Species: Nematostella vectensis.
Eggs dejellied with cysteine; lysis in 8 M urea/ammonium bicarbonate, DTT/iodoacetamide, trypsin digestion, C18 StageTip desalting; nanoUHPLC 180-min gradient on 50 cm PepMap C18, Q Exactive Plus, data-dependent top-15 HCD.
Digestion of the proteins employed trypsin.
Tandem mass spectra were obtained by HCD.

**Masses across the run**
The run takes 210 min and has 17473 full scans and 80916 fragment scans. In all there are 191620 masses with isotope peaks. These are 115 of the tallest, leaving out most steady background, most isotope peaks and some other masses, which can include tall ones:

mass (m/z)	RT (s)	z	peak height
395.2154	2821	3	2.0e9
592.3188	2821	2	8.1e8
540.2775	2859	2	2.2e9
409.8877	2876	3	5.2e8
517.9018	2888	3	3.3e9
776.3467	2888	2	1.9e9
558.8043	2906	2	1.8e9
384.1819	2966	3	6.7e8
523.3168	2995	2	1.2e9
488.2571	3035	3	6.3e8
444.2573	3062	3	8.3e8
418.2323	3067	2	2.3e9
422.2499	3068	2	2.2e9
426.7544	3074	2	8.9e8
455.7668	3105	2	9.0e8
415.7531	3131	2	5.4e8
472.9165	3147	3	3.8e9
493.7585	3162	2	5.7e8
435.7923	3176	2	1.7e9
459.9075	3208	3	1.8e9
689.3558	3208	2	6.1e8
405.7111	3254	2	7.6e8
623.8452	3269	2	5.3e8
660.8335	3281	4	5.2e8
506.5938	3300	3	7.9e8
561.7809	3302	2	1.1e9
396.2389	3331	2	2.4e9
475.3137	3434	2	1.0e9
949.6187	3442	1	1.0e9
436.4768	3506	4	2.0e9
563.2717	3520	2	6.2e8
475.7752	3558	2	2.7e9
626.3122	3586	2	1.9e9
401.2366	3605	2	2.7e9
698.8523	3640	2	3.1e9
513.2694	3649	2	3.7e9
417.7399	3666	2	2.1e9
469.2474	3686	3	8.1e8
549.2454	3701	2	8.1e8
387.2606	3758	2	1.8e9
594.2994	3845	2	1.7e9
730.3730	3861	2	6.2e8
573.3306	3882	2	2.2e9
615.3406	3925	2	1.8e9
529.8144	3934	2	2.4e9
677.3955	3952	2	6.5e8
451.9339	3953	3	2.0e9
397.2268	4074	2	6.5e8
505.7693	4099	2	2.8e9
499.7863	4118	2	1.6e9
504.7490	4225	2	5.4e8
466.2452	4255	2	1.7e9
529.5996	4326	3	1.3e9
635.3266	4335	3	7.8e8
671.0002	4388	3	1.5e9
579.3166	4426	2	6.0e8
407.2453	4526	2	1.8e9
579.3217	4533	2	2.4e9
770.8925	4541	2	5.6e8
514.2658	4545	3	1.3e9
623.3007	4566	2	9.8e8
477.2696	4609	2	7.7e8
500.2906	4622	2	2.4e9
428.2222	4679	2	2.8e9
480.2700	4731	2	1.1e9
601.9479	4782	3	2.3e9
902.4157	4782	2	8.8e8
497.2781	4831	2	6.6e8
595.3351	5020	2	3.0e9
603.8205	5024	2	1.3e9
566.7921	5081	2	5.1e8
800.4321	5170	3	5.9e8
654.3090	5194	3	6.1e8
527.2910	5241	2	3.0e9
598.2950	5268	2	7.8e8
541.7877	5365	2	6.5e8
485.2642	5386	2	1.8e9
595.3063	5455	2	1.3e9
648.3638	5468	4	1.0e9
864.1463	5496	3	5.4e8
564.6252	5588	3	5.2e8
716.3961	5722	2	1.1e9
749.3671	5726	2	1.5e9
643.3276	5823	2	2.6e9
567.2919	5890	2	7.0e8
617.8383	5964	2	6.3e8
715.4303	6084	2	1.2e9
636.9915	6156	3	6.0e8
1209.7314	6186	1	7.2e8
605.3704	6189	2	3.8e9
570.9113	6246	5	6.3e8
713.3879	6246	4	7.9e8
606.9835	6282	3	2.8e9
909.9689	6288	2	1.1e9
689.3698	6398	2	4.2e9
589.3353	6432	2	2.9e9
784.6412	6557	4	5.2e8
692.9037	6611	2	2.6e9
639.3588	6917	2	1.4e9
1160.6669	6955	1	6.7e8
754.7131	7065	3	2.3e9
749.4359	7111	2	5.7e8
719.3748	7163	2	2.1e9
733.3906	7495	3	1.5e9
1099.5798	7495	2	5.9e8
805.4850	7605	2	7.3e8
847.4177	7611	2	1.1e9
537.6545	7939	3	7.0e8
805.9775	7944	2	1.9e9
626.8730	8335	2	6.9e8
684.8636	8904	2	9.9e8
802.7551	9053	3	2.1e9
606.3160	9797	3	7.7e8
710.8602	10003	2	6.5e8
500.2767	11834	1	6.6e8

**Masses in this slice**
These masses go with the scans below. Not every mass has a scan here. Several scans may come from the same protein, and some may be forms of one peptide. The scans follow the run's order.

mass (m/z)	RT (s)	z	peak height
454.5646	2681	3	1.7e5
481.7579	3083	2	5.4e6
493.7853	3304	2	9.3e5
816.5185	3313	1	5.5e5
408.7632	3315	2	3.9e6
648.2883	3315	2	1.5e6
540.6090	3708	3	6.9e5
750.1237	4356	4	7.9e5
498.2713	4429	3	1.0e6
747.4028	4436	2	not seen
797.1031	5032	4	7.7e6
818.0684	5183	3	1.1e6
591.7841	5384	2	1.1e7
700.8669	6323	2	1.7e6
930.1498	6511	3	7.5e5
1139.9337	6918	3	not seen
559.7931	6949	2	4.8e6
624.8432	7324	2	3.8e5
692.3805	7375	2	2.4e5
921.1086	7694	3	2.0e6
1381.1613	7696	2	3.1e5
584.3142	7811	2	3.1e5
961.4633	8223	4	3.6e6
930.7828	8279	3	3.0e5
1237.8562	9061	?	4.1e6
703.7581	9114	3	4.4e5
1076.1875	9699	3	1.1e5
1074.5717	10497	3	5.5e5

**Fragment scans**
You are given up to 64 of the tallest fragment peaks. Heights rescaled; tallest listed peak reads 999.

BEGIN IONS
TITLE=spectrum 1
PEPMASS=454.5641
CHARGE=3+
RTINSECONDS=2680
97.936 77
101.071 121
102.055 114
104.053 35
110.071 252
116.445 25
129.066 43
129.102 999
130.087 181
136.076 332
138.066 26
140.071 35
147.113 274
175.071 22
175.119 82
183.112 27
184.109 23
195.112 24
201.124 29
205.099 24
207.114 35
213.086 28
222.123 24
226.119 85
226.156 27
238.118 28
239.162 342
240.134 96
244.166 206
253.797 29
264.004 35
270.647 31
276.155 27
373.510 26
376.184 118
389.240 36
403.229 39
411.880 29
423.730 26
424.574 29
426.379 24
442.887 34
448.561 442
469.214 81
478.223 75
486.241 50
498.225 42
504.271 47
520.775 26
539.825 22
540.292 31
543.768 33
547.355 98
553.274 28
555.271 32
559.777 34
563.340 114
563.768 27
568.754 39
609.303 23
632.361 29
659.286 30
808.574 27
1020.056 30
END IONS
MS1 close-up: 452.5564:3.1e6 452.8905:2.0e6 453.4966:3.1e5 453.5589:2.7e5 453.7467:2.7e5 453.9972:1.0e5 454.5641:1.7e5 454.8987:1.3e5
Interpretation: EKEEVDKDIEK
Assignment confidence: highly likely, 95%
Fragment assignments:
147.11 → y1
276.16 → y2
389.24 → y3
504.27 → y4
632.36 → y5
423.73 → y7++
543.77 → b9++
129.10 → y1-H2O
130.09 → y1-NH3
240.13 → b2-H2O
478.22 → b8-H2O++
102.06 → a1
448.56 → p-H2O+++

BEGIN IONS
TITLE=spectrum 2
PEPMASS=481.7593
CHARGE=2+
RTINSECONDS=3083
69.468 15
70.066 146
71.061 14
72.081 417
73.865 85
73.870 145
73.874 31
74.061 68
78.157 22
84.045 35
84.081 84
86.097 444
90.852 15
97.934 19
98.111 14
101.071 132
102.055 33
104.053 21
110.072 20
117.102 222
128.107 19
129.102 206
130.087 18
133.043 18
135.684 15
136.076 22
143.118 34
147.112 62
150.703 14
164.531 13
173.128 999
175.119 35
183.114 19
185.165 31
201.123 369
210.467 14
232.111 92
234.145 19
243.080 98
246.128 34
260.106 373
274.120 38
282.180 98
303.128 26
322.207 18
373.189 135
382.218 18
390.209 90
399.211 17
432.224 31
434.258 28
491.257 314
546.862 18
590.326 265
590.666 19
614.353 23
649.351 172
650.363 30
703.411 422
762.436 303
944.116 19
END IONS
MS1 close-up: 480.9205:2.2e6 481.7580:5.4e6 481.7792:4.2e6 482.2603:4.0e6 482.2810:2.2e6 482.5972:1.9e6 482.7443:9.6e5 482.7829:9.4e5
Interpretation: VC[+57.0215]LVTGASR
Assignment confidence: almost certain, 99%
Fragment assignments:
175.12 → y1
390.21 → y4
491.26 → y5
590.33 → y6
703.41 → y7
432.22 → y8++
260.11 → b2
373.19 → b3
232.11 → a2
173.13 → int VT-CO
183.11 → int VT-H2O
201.12 → int VT
246.13 → int C[+57.0215]L-CO
274.12 → int C[+57.0215]L
72.08 → V immonium
74.06 → T immonium
86.10 → L/I immonium
133.04 → C(cam) immonium

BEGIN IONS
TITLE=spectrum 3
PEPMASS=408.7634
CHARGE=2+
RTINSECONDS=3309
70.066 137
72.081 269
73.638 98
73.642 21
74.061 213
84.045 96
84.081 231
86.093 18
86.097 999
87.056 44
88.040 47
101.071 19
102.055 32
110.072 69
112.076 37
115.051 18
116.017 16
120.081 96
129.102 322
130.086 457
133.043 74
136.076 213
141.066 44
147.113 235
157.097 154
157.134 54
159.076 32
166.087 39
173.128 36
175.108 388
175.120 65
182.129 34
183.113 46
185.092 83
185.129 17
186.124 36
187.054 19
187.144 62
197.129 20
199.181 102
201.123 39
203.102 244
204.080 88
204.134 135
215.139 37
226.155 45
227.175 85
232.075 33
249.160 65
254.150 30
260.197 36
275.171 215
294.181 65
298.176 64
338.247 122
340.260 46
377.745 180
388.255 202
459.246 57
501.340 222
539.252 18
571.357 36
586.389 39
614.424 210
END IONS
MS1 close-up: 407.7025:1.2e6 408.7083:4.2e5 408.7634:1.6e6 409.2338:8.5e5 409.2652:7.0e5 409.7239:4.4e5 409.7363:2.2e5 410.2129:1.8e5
Interpretation: TTIILAGK
Assignment confidence: almost certain, 99%
Fragment assignments:
147.11 → y1
204.13 → y2
275.17 → y3
388.26 → y4
501.34 → y5
614.42 → y6
203.10 → b2
129.10 → y1-H2O
130.09 → y1-NH3
186.12 → y2-H2O
185.09 → b2-H2O
298.18 → b3-H2O
74.06 → a1
175.11 → a2
157.13 → int LA-CO
185.13 → int LA
187.14 → int TI-CO
197.13 → int TI-H2O
199.18 → int II-CO
215.14 → int TI
227.18 → int II
340.26 → int IIL
84.08 → K-NH3 immonium
86.10 → L/I immonium

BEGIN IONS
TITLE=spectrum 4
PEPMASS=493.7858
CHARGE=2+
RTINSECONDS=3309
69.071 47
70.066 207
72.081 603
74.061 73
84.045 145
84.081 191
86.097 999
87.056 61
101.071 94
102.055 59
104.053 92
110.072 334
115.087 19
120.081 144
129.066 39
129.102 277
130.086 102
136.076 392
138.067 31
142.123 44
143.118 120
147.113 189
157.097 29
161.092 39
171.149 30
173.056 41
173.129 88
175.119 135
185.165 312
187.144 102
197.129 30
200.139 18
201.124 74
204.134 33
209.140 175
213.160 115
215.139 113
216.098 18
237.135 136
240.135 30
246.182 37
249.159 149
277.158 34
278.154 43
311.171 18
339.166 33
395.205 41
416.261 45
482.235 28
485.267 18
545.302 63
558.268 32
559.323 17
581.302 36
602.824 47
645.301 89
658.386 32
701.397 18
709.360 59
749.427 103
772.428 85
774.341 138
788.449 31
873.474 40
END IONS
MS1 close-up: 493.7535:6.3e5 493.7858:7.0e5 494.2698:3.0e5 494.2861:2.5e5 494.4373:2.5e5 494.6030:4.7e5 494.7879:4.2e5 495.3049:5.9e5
Interpretation: ITNIELQR
Assignment confidence: almost certain, 99%
Fragment assignments:
175.12 → y1
416.26 → y3
545.30 → y4
658.39 → y5
772.43 → y6
873.47 → y7
215.14 → b2
197.13 → b2-H2O
311.17 → b3-H2O
187.14 → a2
485.27 → p-NH3++
74.06 → T immonium
84.05 → E-H2O immonium
86.10 → L/I immonium
87.06 → N immonium
101.07 → Q immonium
102.06 → E immonium

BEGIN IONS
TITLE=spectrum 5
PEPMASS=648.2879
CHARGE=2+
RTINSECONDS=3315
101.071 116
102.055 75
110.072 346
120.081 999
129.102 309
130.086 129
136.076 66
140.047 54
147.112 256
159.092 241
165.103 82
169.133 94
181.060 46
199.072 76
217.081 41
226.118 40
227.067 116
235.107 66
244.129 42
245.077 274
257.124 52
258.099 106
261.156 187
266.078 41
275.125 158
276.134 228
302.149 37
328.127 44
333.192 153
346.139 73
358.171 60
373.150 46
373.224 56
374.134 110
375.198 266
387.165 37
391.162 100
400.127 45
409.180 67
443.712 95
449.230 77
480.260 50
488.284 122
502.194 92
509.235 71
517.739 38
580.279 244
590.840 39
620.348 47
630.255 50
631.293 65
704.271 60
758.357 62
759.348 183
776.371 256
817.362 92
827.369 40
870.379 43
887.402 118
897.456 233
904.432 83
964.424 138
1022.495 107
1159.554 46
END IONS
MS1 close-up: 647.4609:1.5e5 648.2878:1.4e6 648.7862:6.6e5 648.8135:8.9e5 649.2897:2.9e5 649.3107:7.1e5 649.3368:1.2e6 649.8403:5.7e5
Interpretation: EDFQQC[+57.0215]LNNK
Assignment confidence: almost certain, 99%
Fragment assignments:
147.11 → y1
261.16 → y2
375.20 → y3
488.28 → y4
776.37 → y6
904.43 → y7
245.08 → b2
129.10 → y1-H2O
130.09 → y1-NH3
244.13 → y2-NH3
358.17 → y3-NH3
631.29 → y5-NH3
759.35 → y6-NH3
887.40 → y7-NH3
517.74 → y8-NH3++
227.07 → b2-H2O
374.13 → b3-H2O
502.19 → b4-H2O
630.26 → b5-H2O
102.06 → a1
217.08 → a2
257.12 → int QQ
276.13 → int FQ
391.16 → int DFQ
101.07 → Q immonium
120.08 → F immonium

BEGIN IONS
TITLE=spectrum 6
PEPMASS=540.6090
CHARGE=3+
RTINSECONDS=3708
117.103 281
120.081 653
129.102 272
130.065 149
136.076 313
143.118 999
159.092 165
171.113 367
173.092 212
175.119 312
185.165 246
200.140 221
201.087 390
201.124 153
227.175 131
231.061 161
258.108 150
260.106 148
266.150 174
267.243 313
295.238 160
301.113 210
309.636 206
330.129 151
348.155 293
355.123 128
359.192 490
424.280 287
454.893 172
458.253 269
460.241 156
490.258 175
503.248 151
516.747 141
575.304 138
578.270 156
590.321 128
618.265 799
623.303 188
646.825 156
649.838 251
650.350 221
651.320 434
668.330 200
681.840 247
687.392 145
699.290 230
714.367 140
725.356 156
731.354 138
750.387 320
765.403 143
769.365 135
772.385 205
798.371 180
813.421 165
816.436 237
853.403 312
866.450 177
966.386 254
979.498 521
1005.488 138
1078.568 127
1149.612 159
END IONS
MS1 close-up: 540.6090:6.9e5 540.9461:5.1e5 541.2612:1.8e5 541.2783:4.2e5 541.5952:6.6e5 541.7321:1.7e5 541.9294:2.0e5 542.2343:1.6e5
Interpretation: AVNGEAVYETKPWR
Assignment confidence: almost certain, 99%
Fragment assignments:
175.12 → y1
458.25 → y3
687.39 → y5
816.44 → y6
979.50 → y7
490.26 → y7++
1078.57 → y8
1149.61 → y9
575.30 → y9++
668.33 → y11++
725.36 → y12++
171.11 → b2
623.30 → b7-H2O
143.12 → a2
258.11 → int GEA
301.11 → int NGE
359.19 → int ETK
136.08 → Y immonium
159.09 → W immonium

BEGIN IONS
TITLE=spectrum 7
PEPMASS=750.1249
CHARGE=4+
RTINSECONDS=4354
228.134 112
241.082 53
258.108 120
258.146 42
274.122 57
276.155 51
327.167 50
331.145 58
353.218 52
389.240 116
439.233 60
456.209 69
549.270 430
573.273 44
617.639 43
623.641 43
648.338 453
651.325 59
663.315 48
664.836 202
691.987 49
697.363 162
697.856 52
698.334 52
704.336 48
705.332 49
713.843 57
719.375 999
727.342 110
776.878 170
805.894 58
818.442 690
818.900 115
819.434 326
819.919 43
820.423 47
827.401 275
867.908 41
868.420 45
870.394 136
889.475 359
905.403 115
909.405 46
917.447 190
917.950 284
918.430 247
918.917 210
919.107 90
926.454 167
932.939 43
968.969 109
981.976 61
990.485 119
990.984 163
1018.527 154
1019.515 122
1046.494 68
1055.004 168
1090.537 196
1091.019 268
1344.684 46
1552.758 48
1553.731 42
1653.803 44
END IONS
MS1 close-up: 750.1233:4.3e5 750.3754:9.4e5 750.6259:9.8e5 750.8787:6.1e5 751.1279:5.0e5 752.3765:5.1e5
Interpretation: NLQTVHANSSYTHVTPTQEAVAVC[+57.0215]LEK
Assignment confidence: almost certain, 99%
Fragment assignments:
276.16 → y2
389.24 → y3
549.27 → y4
648.34 → y5
719.38 → y6
818.44 → y7
889.48 → y8
1018.53 → y9
1344.68 → y12
228.13 → b2
727.34 → b13++
1552.76 → b14
776.88 → b14++
1653.80 → b15
827.40 → b15++
926.45 → b17++
990.49 → b18++
1055.00 → b19++
258.15 → y2-H2O
439.23 → b4-H2O
917.45 → b17-H2O++
981.98 → b18-NH3++
1046.49 → b19-NH3++
258.11 → int QE
274.12 → int C[+57.0215]L
327.17 → int PTQ
331.15 → int AVC[+57.0215]
456.21 → int PTQE
917.95 → b17-H2O++ isotope
990.98 → b18++ isotope

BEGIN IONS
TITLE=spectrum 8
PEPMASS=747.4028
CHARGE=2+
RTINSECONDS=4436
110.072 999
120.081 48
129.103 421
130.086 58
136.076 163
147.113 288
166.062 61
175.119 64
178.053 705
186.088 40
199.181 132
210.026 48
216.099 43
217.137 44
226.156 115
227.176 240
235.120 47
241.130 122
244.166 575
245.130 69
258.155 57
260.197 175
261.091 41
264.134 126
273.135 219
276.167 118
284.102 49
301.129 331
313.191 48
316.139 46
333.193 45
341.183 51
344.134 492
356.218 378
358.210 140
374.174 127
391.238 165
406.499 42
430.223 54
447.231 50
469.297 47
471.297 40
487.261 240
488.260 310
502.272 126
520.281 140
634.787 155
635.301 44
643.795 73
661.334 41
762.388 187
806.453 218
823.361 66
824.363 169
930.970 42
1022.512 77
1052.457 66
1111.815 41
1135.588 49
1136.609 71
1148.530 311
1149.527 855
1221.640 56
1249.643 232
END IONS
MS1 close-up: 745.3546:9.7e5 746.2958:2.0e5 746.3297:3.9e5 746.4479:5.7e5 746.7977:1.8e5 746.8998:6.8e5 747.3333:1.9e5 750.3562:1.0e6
Interpretation: TRPFPYPYLNPK via the M+1 peak
Assignment confidence: almost certain, 99%
Fragment assignments:
147.11 → y1
244.17 → y2
358.21 → y3
471.30 → y4
258.16 → b2
502.27 → b4
762.39 → b6
430.22 → b7++
1022.51 → b8
1135.59 → b9
1249.64 → b10
129.10 → y1-H2O
130.09 → y1-NH3
226.16 → y2-H2O
341.18 → y3-NH3
241.13 → b2-NH3
1221.64 → a10
120.08 → F immonium
136.08 → Y immonium

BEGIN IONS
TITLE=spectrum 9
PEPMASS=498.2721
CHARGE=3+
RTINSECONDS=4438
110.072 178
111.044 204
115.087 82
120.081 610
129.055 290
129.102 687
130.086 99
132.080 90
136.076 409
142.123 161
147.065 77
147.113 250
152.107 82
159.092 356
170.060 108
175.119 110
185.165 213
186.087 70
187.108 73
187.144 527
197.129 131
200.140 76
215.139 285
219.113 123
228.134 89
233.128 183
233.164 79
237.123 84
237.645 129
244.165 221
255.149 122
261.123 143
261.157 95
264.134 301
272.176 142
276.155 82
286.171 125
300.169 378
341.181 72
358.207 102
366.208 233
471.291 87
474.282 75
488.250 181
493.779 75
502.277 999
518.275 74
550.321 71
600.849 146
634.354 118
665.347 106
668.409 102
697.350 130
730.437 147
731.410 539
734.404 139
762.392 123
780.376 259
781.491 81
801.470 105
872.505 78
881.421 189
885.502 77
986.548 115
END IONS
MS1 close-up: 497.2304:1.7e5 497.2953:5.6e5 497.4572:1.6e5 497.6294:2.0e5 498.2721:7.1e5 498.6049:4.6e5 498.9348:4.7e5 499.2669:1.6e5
Interpretation: TRPFPYPYLNPK
Assignment confidence: almost certain, 99%
Fragment assignments:
147.11 → y1
244.17 → y2
358.21 → y3
471.29 → y4
634.35 → y5
731.41 → y6
366.21 → y6++
502.28 → b4
300.17 → b5++
762.39 → b6
129.10 → y1-H2O
130.09 → y1-NH3
341.18 → y3-NH3
474.28 → a4
488.25 → int PYLN
120.08 → F immonium
136.08 → Y immonium

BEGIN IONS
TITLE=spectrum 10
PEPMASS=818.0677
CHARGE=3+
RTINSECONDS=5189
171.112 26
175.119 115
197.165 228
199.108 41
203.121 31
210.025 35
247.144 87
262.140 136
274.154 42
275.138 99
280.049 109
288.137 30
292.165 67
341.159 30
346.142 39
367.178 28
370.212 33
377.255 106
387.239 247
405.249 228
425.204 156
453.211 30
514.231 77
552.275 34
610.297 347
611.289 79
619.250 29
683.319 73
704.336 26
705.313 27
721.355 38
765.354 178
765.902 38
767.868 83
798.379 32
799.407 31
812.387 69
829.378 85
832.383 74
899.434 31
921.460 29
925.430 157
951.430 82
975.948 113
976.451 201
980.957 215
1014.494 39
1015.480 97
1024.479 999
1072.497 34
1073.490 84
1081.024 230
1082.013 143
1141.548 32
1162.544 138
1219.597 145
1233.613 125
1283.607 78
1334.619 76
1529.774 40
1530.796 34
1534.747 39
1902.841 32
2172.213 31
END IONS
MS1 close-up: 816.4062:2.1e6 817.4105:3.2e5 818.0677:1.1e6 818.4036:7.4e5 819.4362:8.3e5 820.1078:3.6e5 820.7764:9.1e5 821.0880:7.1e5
Interpretation: KYLPTWESLDSRPNPGWYDK
Assignment confidence: almost certain, 99%
Fragment assignments:
262.14 → y2
425.20 → y3
611.29 → y4
765.35 → y6
976.45 → y8
1219.60 → y10
610.30 → y10++
1334.62 → y11
1534.75 → y13
767.87 → y13++
832.38 → y14++
925.43 → y15++
975.95 → y16++
1024.48 → y17++
683.32 → y17+++
1081.02 → y18++
1162.54 → y19++
292.17 → b2
405.25 → b3
1233.61 → b10
921.46 → b16++
1014.49 → b17++
1015.48 → y17-H2O++
1072.50 → y18-NH3++
274.15 → b2-H2O
275.14 → b2-NH3
387.24 → b3-H2O
377.26 → a3
812.39 → p-NH3+++
171.11 → int PT-CO
199.11 → int PT
288.14 → int TW
341.16 → int PGW
514.23 → int PTWE
619.25 → int PGWYD

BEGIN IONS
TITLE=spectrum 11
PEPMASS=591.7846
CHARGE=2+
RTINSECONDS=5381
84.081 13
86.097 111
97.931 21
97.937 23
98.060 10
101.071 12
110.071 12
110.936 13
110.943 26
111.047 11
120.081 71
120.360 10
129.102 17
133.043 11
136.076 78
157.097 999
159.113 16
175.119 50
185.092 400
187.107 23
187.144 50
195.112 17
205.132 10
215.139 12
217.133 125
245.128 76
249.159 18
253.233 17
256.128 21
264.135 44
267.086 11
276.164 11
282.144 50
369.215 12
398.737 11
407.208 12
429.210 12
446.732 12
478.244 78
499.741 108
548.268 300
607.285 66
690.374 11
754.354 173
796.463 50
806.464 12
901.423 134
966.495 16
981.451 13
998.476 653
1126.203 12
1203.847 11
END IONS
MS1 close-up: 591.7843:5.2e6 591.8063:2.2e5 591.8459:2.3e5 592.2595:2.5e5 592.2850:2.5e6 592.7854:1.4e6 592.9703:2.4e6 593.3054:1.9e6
Interpretation: SPPFFEAMTR
Assignment confidence: almost certain, 99%
Fragment assignments:
175.12 → y1
276.16 → y2
407.21 → y3
478.24 → y4
607.29 → y5
754.35 → y6
901.42 → y7
998.48 → y8
499.74 → y8++
548.27 → y9++
185.09 → b2
282.14 → b3
429.21 → b4
981.45 → y8-NH3
264.14 → b3-H2O
157.10 → a2
195.11 → int PP
217.13 → int PF-CO
245.13 → int PF
120.08 → F immonium

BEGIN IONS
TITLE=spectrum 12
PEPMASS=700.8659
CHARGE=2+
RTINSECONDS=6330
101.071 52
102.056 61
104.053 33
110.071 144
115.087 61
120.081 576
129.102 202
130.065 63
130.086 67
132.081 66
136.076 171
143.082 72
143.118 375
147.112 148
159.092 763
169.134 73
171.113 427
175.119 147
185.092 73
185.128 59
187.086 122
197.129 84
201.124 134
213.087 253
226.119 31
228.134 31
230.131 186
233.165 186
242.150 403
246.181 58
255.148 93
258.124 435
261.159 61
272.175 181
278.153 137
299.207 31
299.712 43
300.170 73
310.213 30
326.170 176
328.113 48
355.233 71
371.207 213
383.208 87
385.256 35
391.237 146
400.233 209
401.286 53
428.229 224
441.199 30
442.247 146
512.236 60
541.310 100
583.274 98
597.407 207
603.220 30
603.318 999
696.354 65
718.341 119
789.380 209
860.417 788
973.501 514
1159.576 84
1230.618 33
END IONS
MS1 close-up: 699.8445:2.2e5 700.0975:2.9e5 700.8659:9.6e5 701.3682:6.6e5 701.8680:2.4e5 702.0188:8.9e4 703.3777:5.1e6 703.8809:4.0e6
Interpretation: AVAWLAADPDIMK
Assignment confidence: almost certain, 99%
Fragment assignments:
147.11 → y1
278.15 → y2
391.24 → y3
603.32 → y5
718.34 → y6
789.38 → y7
860.42 → y8
973.50 → y9
1159.58 → y10
1230.62 → y11
171.11 → b2
242.15 → b3
428.23 → b4
541.31 → b5
129.10 → y1-H2O
130.09 → y1-NH3
143.12 → a2
400.23 → a4
115.09 → int AA-CO
143.08 → int AA
185.09 → int DP-CO
185.13 → int LA
213.09 → int DP
230.13 → int AW-CO
258.12 → int AW
272.18 → int WL-CO
300.17 → int WL
326.17 → int PDI
328.11 → int DPD
371.21 → int AWL
441.20 → int DPDI
442.25 → int AWLA
104.05 → M immonium
159.09 → W immonium

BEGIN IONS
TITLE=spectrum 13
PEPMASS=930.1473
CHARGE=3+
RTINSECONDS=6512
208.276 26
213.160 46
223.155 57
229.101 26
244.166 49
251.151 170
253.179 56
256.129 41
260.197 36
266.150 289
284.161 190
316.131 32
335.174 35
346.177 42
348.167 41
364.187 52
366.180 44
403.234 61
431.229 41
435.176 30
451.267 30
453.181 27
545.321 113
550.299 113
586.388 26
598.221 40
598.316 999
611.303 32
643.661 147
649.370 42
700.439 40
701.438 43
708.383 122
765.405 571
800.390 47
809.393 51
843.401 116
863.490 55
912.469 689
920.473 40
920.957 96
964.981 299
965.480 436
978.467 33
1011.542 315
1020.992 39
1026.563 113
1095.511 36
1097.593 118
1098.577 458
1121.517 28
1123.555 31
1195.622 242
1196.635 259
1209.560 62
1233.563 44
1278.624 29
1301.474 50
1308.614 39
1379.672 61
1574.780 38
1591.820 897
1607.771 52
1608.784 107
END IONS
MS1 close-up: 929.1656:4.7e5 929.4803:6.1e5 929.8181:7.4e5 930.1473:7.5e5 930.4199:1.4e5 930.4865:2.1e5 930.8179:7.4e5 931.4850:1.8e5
Interpretation: not identified
Seems to contain ions of: HLDLAVNTMDSVLNGMK/2 at m/z 929.47, with b2 251.15, y3 335.17, b3 366.18, b5 550.30, b6 649.37, y10 1095.51, y11 1209.56, y13 1379.67, y15 1607.77

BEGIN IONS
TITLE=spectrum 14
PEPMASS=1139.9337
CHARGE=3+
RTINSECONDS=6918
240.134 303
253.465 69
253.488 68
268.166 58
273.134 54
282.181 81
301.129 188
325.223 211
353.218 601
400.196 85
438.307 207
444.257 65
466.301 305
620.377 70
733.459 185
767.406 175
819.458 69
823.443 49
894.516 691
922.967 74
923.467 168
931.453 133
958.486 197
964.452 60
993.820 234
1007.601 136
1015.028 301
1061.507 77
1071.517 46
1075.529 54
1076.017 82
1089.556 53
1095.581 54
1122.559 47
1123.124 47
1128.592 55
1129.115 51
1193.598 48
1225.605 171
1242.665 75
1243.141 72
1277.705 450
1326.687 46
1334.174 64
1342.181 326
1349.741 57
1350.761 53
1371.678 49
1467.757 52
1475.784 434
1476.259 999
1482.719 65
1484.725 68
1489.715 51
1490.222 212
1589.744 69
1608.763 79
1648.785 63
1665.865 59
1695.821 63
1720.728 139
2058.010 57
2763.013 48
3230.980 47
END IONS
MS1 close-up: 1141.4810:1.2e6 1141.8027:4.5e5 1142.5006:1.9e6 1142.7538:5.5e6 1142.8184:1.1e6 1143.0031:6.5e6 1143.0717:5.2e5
Interpretation: LPAALPAVPTEENADLYTTVNEVLPPQKPTAR via the M+2 peak
Assignment confidence: more likely than not, 80%
Could also be: LPAALPAVPTEEN[+0.9840]ADLYTTVNEVLPPQKPTAR via the M+1 peak, less likely, 5%; LPAALPAVPTEENADLYTTVN[+0.9840]EVLPPQKPTAR via the M+1 peak, less likely, 5%
Either deamidation, or the instrument picked a heavier isotope.
Fragment assignments (first sequence):
444.26 → y4
894.52 → y8
1007.60 → y9
1349.74 → y12
1243.14 → y22++
1342.18 → y24++
282.18 → b3
353.22 → b4
466.30 → b5
733.46 → b8
325.22 → a4
438.31 → a5
240.13 → int PAA
268.17 → int PAV

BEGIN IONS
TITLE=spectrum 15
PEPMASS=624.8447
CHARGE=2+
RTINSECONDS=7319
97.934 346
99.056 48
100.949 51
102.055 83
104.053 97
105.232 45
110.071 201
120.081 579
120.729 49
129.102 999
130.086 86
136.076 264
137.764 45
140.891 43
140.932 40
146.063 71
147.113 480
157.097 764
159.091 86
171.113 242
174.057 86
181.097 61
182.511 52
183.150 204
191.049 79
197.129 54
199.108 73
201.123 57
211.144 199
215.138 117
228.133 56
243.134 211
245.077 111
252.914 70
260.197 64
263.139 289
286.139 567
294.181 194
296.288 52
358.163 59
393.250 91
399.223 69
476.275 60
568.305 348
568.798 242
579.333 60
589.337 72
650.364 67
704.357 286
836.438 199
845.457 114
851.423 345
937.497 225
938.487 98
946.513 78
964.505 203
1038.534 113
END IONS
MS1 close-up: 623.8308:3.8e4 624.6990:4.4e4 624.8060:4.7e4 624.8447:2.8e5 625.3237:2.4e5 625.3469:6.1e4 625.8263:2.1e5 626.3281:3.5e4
Interpretation: LPTTWAWVFK
Assignment confidence: almost certain, 99%
Fragment assignments:
147.11 → y1
294.18 → y2
393.25 → y3
579.33 → y4
650.36 → y5
836.44 → y6
937.50 → y7
1038.53 → y8
568.31 → y9++
211.14 → b2
129.10 → y1-H2O
130.09 → y1-NH3
183.15 → a2
120.08 → F immonium
159.09 → W immonium

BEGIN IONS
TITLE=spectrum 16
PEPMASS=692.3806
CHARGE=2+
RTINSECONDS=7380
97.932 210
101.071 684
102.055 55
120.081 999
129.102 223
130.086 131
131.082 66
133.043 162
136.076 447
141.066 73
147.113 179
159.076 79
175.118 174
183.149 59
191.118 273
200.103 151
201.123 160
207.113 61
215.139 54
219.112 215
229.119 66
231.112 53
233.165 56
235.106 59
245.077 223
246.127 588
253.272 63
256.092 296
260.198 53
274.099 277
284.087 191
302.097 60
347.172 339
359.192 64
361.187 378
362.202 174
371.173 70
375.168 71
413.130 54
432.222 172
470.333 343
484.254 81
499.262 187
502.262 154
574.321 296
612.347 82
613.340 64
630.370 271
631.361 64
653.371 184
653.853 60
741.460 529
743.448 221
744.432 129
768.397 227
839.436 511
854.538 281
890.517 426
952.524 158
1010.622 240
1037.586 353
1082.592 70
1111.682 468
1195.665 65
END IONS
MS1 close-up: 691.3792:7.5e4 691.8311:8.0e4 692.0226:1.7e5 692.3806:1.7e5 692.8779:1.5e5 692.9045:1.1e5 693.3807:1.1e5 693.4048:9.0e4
Interpretation: FAQFFIC[+57.0215]PLLK
Assignment confidence: almost certain, 99%
Fragment assignments:
147.11 → y1
260.20 → y2
470.33 → y4
630.37 → y5
743.45 → y6
890.52 → y7
1037.59 → y8
219.11 → b2
347.17 → b3
129.10 → y1-H2O
130.09 → y1-NH3
613.34 → y5-NH3
191.12 → a2
371.17 → int IC[+57.0215]P
101.07 → Q immonium
120.08 → F immonium
133.04 → C(cam) immonium

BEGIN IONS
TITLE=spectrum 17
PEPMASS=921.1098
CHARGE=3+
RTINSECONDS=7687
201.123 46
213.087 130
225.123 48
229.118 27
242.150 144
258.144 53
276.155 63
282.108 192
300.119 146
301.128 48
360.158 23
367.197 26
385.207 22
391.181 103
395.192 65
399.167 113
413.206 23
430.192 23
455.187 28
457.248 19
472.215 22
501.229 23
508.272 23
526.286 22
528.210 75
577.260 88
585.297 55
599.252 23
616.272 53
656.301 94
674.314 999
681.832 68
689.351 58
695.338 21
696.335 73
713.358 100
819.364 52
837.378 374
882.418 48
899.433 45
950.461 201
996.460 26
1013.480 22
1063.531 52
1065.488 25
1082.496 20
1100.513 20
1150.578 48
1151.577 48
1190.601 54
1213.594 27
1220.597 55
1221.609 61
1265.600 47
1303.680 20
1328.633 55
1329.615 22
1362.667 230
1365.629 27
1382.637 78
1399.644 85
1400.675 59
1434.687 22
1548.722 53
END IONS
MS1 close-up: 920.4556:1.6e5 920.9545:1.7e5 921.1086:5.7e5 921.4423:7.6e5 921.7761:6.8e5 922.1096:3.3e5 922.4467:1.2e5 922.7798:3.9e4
Interpretation: IQTGNAQWNSLDAPDSLLYPWDEK
Assignment confidence: almost certain, 99%
Fragment assignments:
276.16 → y2
391.18 → y3
577.26 → y4
674.31 → y5
837.38 → y6
950.46 → y7
1150.58 → y9
1265.60 → y10
1362.67 → y11
681.83 → y11++
1548.72 → y13
242.15 → b2
585.30 → b6
713.36 → b7
899.43 → b8
1013.48 → b9
1100.51 → b10
1213.59 → b11
1328.63 → b12
258.14 → y2-H2O
656.30 → y5-H2O
819.36 → y6-H2O
225.12 → b2-NH3
696.34 → b7-NH3
882.42 → b8-NH3
996.46 → b9-NH3
1082.50 → b10-H2O
1382.64 → b13-NH3
201.12 → int SL
213.09 → int PD
229.12 → int LD
282.11 → int PDS-H2O
300.12 → int PDS
301.13 → int WN
399.17 → int PWD
413.21 → int PDSL
430.19 → int NSLD
526.29 → int PDSLL
528.21 → int PWDE
689.35 → int PDSLLY
1151.58 → y9 isotope

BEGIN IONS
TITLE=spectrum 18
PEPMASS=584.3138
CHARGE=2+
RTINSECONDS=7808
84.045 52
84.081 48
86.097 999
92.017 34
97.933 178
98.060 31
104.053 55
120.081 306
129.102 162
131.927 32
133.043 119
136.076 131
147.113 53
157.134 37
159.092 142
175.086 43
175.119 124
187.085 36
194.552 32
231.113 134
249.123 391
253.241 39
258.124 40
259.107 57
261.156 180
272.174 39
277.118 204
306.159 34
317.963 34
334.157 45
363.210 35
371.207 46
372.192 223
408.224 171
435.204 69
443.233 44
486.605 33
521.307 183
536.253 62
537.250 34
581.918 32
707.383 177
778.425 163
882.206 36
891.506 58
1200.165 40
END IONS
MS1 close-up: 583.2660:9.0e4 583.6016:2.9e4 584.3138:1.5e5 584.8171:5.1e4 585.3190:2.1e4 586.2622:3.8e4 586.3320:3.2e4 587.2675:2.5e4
Interpretation: EFLAWLFNK
Assignment confidence: almost certain, 99%
Fragment assignments:
147.11 → y1
261.16 → y2
408.22 → y3
521.31 → y4
707.38 → y5
778.43 → y6
891.51 → y7
277.12 → b2
129.10 → y1-H2O
259.11 → b2-H2O
372.19 → b3-H2O
443.23 → b4-H2O
249.12 → a2
258.12 → int AW
371.21 → int LAW
84.05 → E-H2O immonium
84.08 → K-NH3 immonium
86.10 → L/I immonium
120.08 → F immonium
159.09 → W immonium

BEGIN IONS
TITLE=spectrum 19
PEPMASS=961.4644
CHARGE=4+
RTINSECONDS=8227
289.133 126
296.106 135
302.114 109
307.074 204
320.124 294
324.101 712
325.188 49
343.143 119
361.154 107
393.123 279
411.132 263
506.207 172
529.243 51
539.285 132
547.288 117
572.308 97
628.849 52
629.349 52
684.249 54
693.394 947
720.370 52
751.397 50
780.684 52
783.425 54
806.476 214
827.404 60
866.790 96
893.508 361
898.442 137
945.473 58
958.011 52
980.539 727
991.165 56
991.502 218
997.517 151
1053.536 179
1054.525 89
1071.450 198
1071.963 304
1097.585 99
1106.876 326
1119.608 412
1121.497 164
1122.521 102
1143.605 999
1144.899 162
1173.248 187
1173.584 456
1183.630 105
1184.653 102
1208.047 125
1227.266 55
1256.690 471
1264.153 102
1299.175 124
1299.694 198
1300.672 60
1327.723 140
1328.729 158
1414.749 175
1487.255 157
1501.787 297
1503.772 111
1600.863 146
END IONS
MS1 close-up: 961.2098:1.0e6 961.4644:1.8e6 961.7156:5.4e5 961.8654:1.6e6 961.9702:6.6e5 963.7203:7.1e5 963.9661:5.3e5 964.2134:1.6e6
Interpretation: YC[+57.0215]SLC[+57.0215]SVC[+57.0215]DVAC[+57.0215]KPGGIVDVVSSAIYSSLPSFSKK via the M+2 peak
Assignment confidence: almost certain, 99%
Fragment assignments:
693.39 → y6
806.48 → y7
893.51 → y8
980.54 → y9
1143.61 → y10
572.31 → y10++
1256.69 → y11
628.85 → y11++
1327.72 → y12
1414.75 → y13
1501.79 → y14
751.40 → y14++
1600.86 → y15
1119.61 → y22++
1299.18 → y25++
991.17 → y28+++
1173.25 → y33+++
324.10 → b2
411.13 → b3
684.25 → b5
1071.45 → b19++
393.12 → b3-H2O
506.21 → b4-H2O
296.11 → a2
289.13 → int C[+57.0215]K
325.19 → int PGGI
343.14 → int C[+57.0215]SL-H2O
361.15 → int C[+57.0215]SL
539.29 → int PGGIVD
547.29 → int PSFSK
629.35 → y11++ isotope
991.50 → y28+++ isotope
1173.58 → y33+++ isotope
1328.73 → y12 isotope

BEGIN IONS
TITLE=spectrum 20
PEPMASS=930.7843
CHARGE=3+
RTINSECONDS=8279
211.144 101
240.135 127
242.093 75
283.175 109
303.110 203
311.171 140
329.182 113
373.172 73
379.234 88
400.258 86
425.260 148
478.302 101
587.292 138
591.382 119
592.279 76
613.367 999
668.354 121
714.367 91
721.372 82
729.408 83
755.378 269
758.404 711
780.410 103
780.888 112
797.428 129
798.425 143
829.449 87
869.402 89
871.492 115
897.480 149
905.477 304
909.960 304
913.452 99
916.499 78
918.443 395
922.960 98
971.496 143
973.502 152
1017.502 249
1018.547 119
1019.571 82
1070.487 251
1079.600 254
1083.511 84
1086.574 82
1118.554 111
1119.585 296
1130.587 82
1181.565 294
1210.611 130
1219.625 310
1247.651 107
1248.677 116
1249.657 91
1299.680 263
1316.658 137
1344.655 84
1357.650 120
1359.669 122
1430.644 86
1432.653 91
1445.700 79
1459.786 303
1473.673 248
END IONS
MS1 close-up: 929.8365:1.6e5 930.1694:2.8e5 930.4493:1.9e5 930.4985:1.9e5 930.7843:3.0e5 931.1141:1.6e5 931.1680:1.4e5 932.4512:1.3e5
Interpretation: HNILC[+57.0215]ISDEVYEWLVYSGADHIR via the M+1 peak
Assignment confidence: highly likely, 90%
Fragment assignments:
425.26 → y3
668.35 → y6
755.38 → y7
918.44 → y8
1017.50 → y9
1130.59 → y10
1316.66 → y11
1445.70 → y12
1181.57 → b10
1473.67 → b12
714.37 → y12-H2O++
909.96 → y15-H2O++
592.28 → int YEWL

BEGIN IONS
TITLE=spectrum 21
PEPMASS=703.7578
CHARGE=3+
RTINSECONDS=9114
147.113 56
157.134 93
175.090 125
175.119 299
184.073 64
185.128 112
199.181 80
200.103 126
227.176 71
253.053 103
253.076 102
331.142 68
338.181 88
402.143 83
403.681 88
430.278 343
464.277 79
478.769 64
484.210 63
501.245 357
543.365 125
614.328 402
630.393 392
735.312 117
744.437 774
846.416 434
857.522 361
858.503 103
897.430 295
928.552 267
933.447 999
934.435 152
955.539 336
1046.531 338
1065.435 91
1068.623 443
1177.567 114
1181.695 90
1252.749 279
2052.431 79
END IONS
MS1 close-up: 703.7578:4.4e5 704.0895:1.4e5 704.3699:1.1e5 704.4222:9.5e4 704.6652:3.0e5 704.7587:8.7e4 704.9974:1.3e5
Interpretation: LLAPHFLYLLAINSLALAR
Assignment confidence: almost certain, 99%
Fragment assignments:
175.12 → y1
430.28 → y4
543.37 → y5
630.39 → y6
744.44 → y7
857.52 → y8
928.55 → y9
227.18 → b2
955.54 → b8
1068.62 → b9
1252.75 → b11
199.18 → a2
157.13 → int LA-CO
185.13 → int LA
Probably co-isolated: AMSC[+57.0215]TAIAQMLSTMLYYR/3 at m/z 704.33, with y2 338.18, y3 501.25, y4 614.33, y6 846.42, y7 933.45, y8 1046.53

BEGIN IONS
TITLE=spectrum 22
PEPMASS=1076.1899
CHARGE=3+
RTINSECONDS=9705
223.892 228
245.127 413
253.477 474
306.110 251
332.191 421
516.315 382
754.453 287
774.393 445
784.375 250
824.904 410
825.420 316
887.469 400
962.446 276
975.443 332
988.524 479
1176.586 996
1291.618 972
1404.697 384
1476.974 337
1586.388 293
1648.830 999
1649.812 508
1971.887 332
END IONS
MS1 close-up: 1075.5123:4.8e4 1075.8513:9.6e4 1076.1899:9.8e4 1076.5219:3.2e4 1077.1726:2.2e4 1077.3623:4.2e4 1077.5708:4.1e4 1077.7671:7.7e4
Interpretation: EIPENFAVTSEMVEPFLDGMTLEEAINAK via the M+2 peak
Assignment confidence: highly likely, 85%
Could also be: something unlisted, less likely, 15%
Fragment assignments:
332.19 → y3
516.32 → y5
774.39 → y7
887.47 → y8
988.52 → y9
1176.59 → y11
1291.62 → y12
1404.70 → y13
1648.83 → y15
824.90 → y15++
962.45 → y26+++
245.13 → int PF

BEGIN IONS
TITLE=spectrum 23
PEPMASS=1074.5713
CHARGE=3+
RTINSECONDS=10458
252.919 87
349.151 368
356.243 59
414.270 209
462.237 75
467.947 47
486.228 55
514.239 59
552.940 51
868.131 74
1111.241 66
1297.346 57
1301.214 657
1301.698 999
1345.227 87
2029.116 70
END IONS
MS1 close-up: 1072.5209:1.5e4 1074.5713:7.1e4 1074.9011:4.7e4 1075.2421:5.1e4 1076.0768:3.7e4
Interpretation: ANYLASPPLC[+57.0215]IAYAIAGTVLIDFEKDPLGK via the M+1 peak
Assignment confidence: about even, 60%
Could also be: something unlisted, about even, 40%
Fragment assignments:
414.27 → y4
1301.21 → y24++
349.15 → b3
462.24 → b4

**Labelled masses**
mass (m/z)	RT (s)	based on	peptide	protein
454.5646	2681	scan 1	EKEEVDKDIEK	Sarcoplasmic reticulum histidine-rich calcium-binding protein (A7RUU1)
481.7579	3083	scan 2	VC[+57.0215]LVTGASR	Dehydrogenase/reductase SDR family member 1 (A7SP30)
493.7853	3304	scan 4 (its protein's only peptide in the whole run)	ITNIELQR	Transmembrane protein 161B (A7SGV4) (rests on one peptide)
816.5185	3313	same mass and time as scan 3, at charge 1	TTIILAGK	Cytoplasmic aconitate hydratase (A7RU37)
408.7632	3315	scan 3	TTIILAGK	Cytoplasmic aconitate hydratase (A7RU37)
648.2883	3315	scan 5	EDFQQC[+57.0215]LNNK	Cytoplasmic aconitate hydratase (A7RU37)
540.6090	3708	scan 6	AVNGEAVYETKPWR	alpha-L-fucosidase (A7SJT4)
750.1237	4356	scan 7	NLQTVHANSSYTHVTPTQEAVAVC[+57.0215]LEK	Aminotransferase class I/classII large domain-containing protein (A7SQB8)
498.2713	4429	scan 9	TRPFPYPYLNPK	Arachidonate 5-lipoxygenase (A7S1H7)
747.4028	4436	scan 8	TRPFPYPYLNPK via the M+1 peak	Arachidonate 5-lipoxygenase (A7S1H7)
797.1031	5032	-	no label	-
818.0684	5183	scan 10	KYLPTWESLDSRPNPGWYDK	alpha-L-fucosidase (A7SJT4)
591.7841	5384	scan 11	SPPFFEAMTR	Cytoplasmic aconitate hydratase (A7RU37)
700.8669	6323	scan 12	AVAWLAADPDIMK	Dehydrogenase/reductase SDR family member 1 (A7SP30)
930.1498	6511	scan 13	no label	-
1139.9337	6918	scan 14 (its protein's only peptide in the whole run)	LPAALPAVPTEENADLYTTVNEVLPPQKPTAR via the M+2 peak (uncertain)	Uncharacterized protein (A7SNC2) (rests on one peptide)
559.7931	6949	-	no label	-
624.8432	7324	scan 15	LPTTWAWVFK	alpha-L-fucosidase (A7SJT4)
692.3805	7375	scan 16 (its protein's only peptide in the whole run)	FAQFFIC[+57.0215]PLLK	Nardilysin (A7SXQ6) (rests on one peptide)
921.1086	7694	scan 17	IQTGNAQWNSLDAPDSLLYPWDEK	Cytoplasmic aconitate hydratase (A7RU37)
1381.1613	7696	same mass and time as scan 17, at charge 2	IQTGNAQWNSLDAPDSLLYPWDEK	Cytoplasmic aconitate hydratase (A7RU37)
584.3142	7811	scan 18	EFLAWLFNK	a variant or close relative of alpha-L-fucosidase (A7SJT4)
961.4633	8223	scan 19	YC[+57.0215]SLC[+57.0215]SVC[+57.0215]DVAC[+57.0215]KPGGIVDVVSSAIYSSLPSFSKK via the M+2 peak	Sarcoplasmic reticulum histidine-rich calcium-binding protein (A7RUU1)
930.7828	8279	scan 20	HNILC[+57.0215]ISDEVYEWLVYSGADHIR via the M+1 peak	Aminotransferase class I/classII large domain-containing protein (A7SQB8)
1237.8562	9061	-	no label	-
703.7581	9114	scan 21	LLAPHFLYLLAINSLALAR	Arachidonate 5-lipoxygenase (A7S1H7)
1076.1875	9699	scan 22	EIPENFAVTSEMVEPFLDGMTLEEAINAK via the M+2 peak	Arachidonate 5-lipoxygenase (A7S1H7)
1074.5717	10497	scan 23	ANYLASPPLC[+57.0215]IAYAIAGTVLIDFEKDPLGK via the M+1 peak (uncertain)	Cytoplasmic aconitate hydratase (A7RU37), if the peptide is right

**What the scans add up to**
- Scans 1 and 19: 2 peptides of Sarcoplasmic reticulum histidine-rich calcium-binding protein (NEMVEDRAFT_v1g232294, A7RUU1). These scans cover residues 160-205 of its 214 residues.
- Scans 2 and 12: 2 peptides of Dehydrogenase/reductase SDR family member 1 (NEMVEDRAFT_v1g172704, A7SP30). These scans cover residues 11-19 and 235-247 of its 317 residues.
- Scans 3, 5, 11 and 17: 4 peptides of Cytoplasmic aconitate hydratase (NEMVEDRAFT_v1g93721, A7RU37). These scans cover residues 360-369, 589-612, 618-627 and 738-745 of its 862 residues. Scan 23 may belong here too.
- Scans 6, 10, 15 and 18: 4 peptides of alpha-L-fucosidase (NEMVEDRAFT_v1g120822, A7SJT4) or of its close relatives.
- Scans 7 and 20: 2 peptides of Aminotransferase class I/classII large domain-containing protein (NEMVEDRAFT_v1g173158, A7SQB8). These scans cover residues 212-234 and 275-301 of its 432 residues.
- Scans 8, 9, 21 and 22: 3 peptides of Arachidonate 5-lipoxygenase (NEMVEDRAFT_v1g229180, A7S1H7). These scans cover residues 234-262, 373-391 and 589-600 of its 608 residues.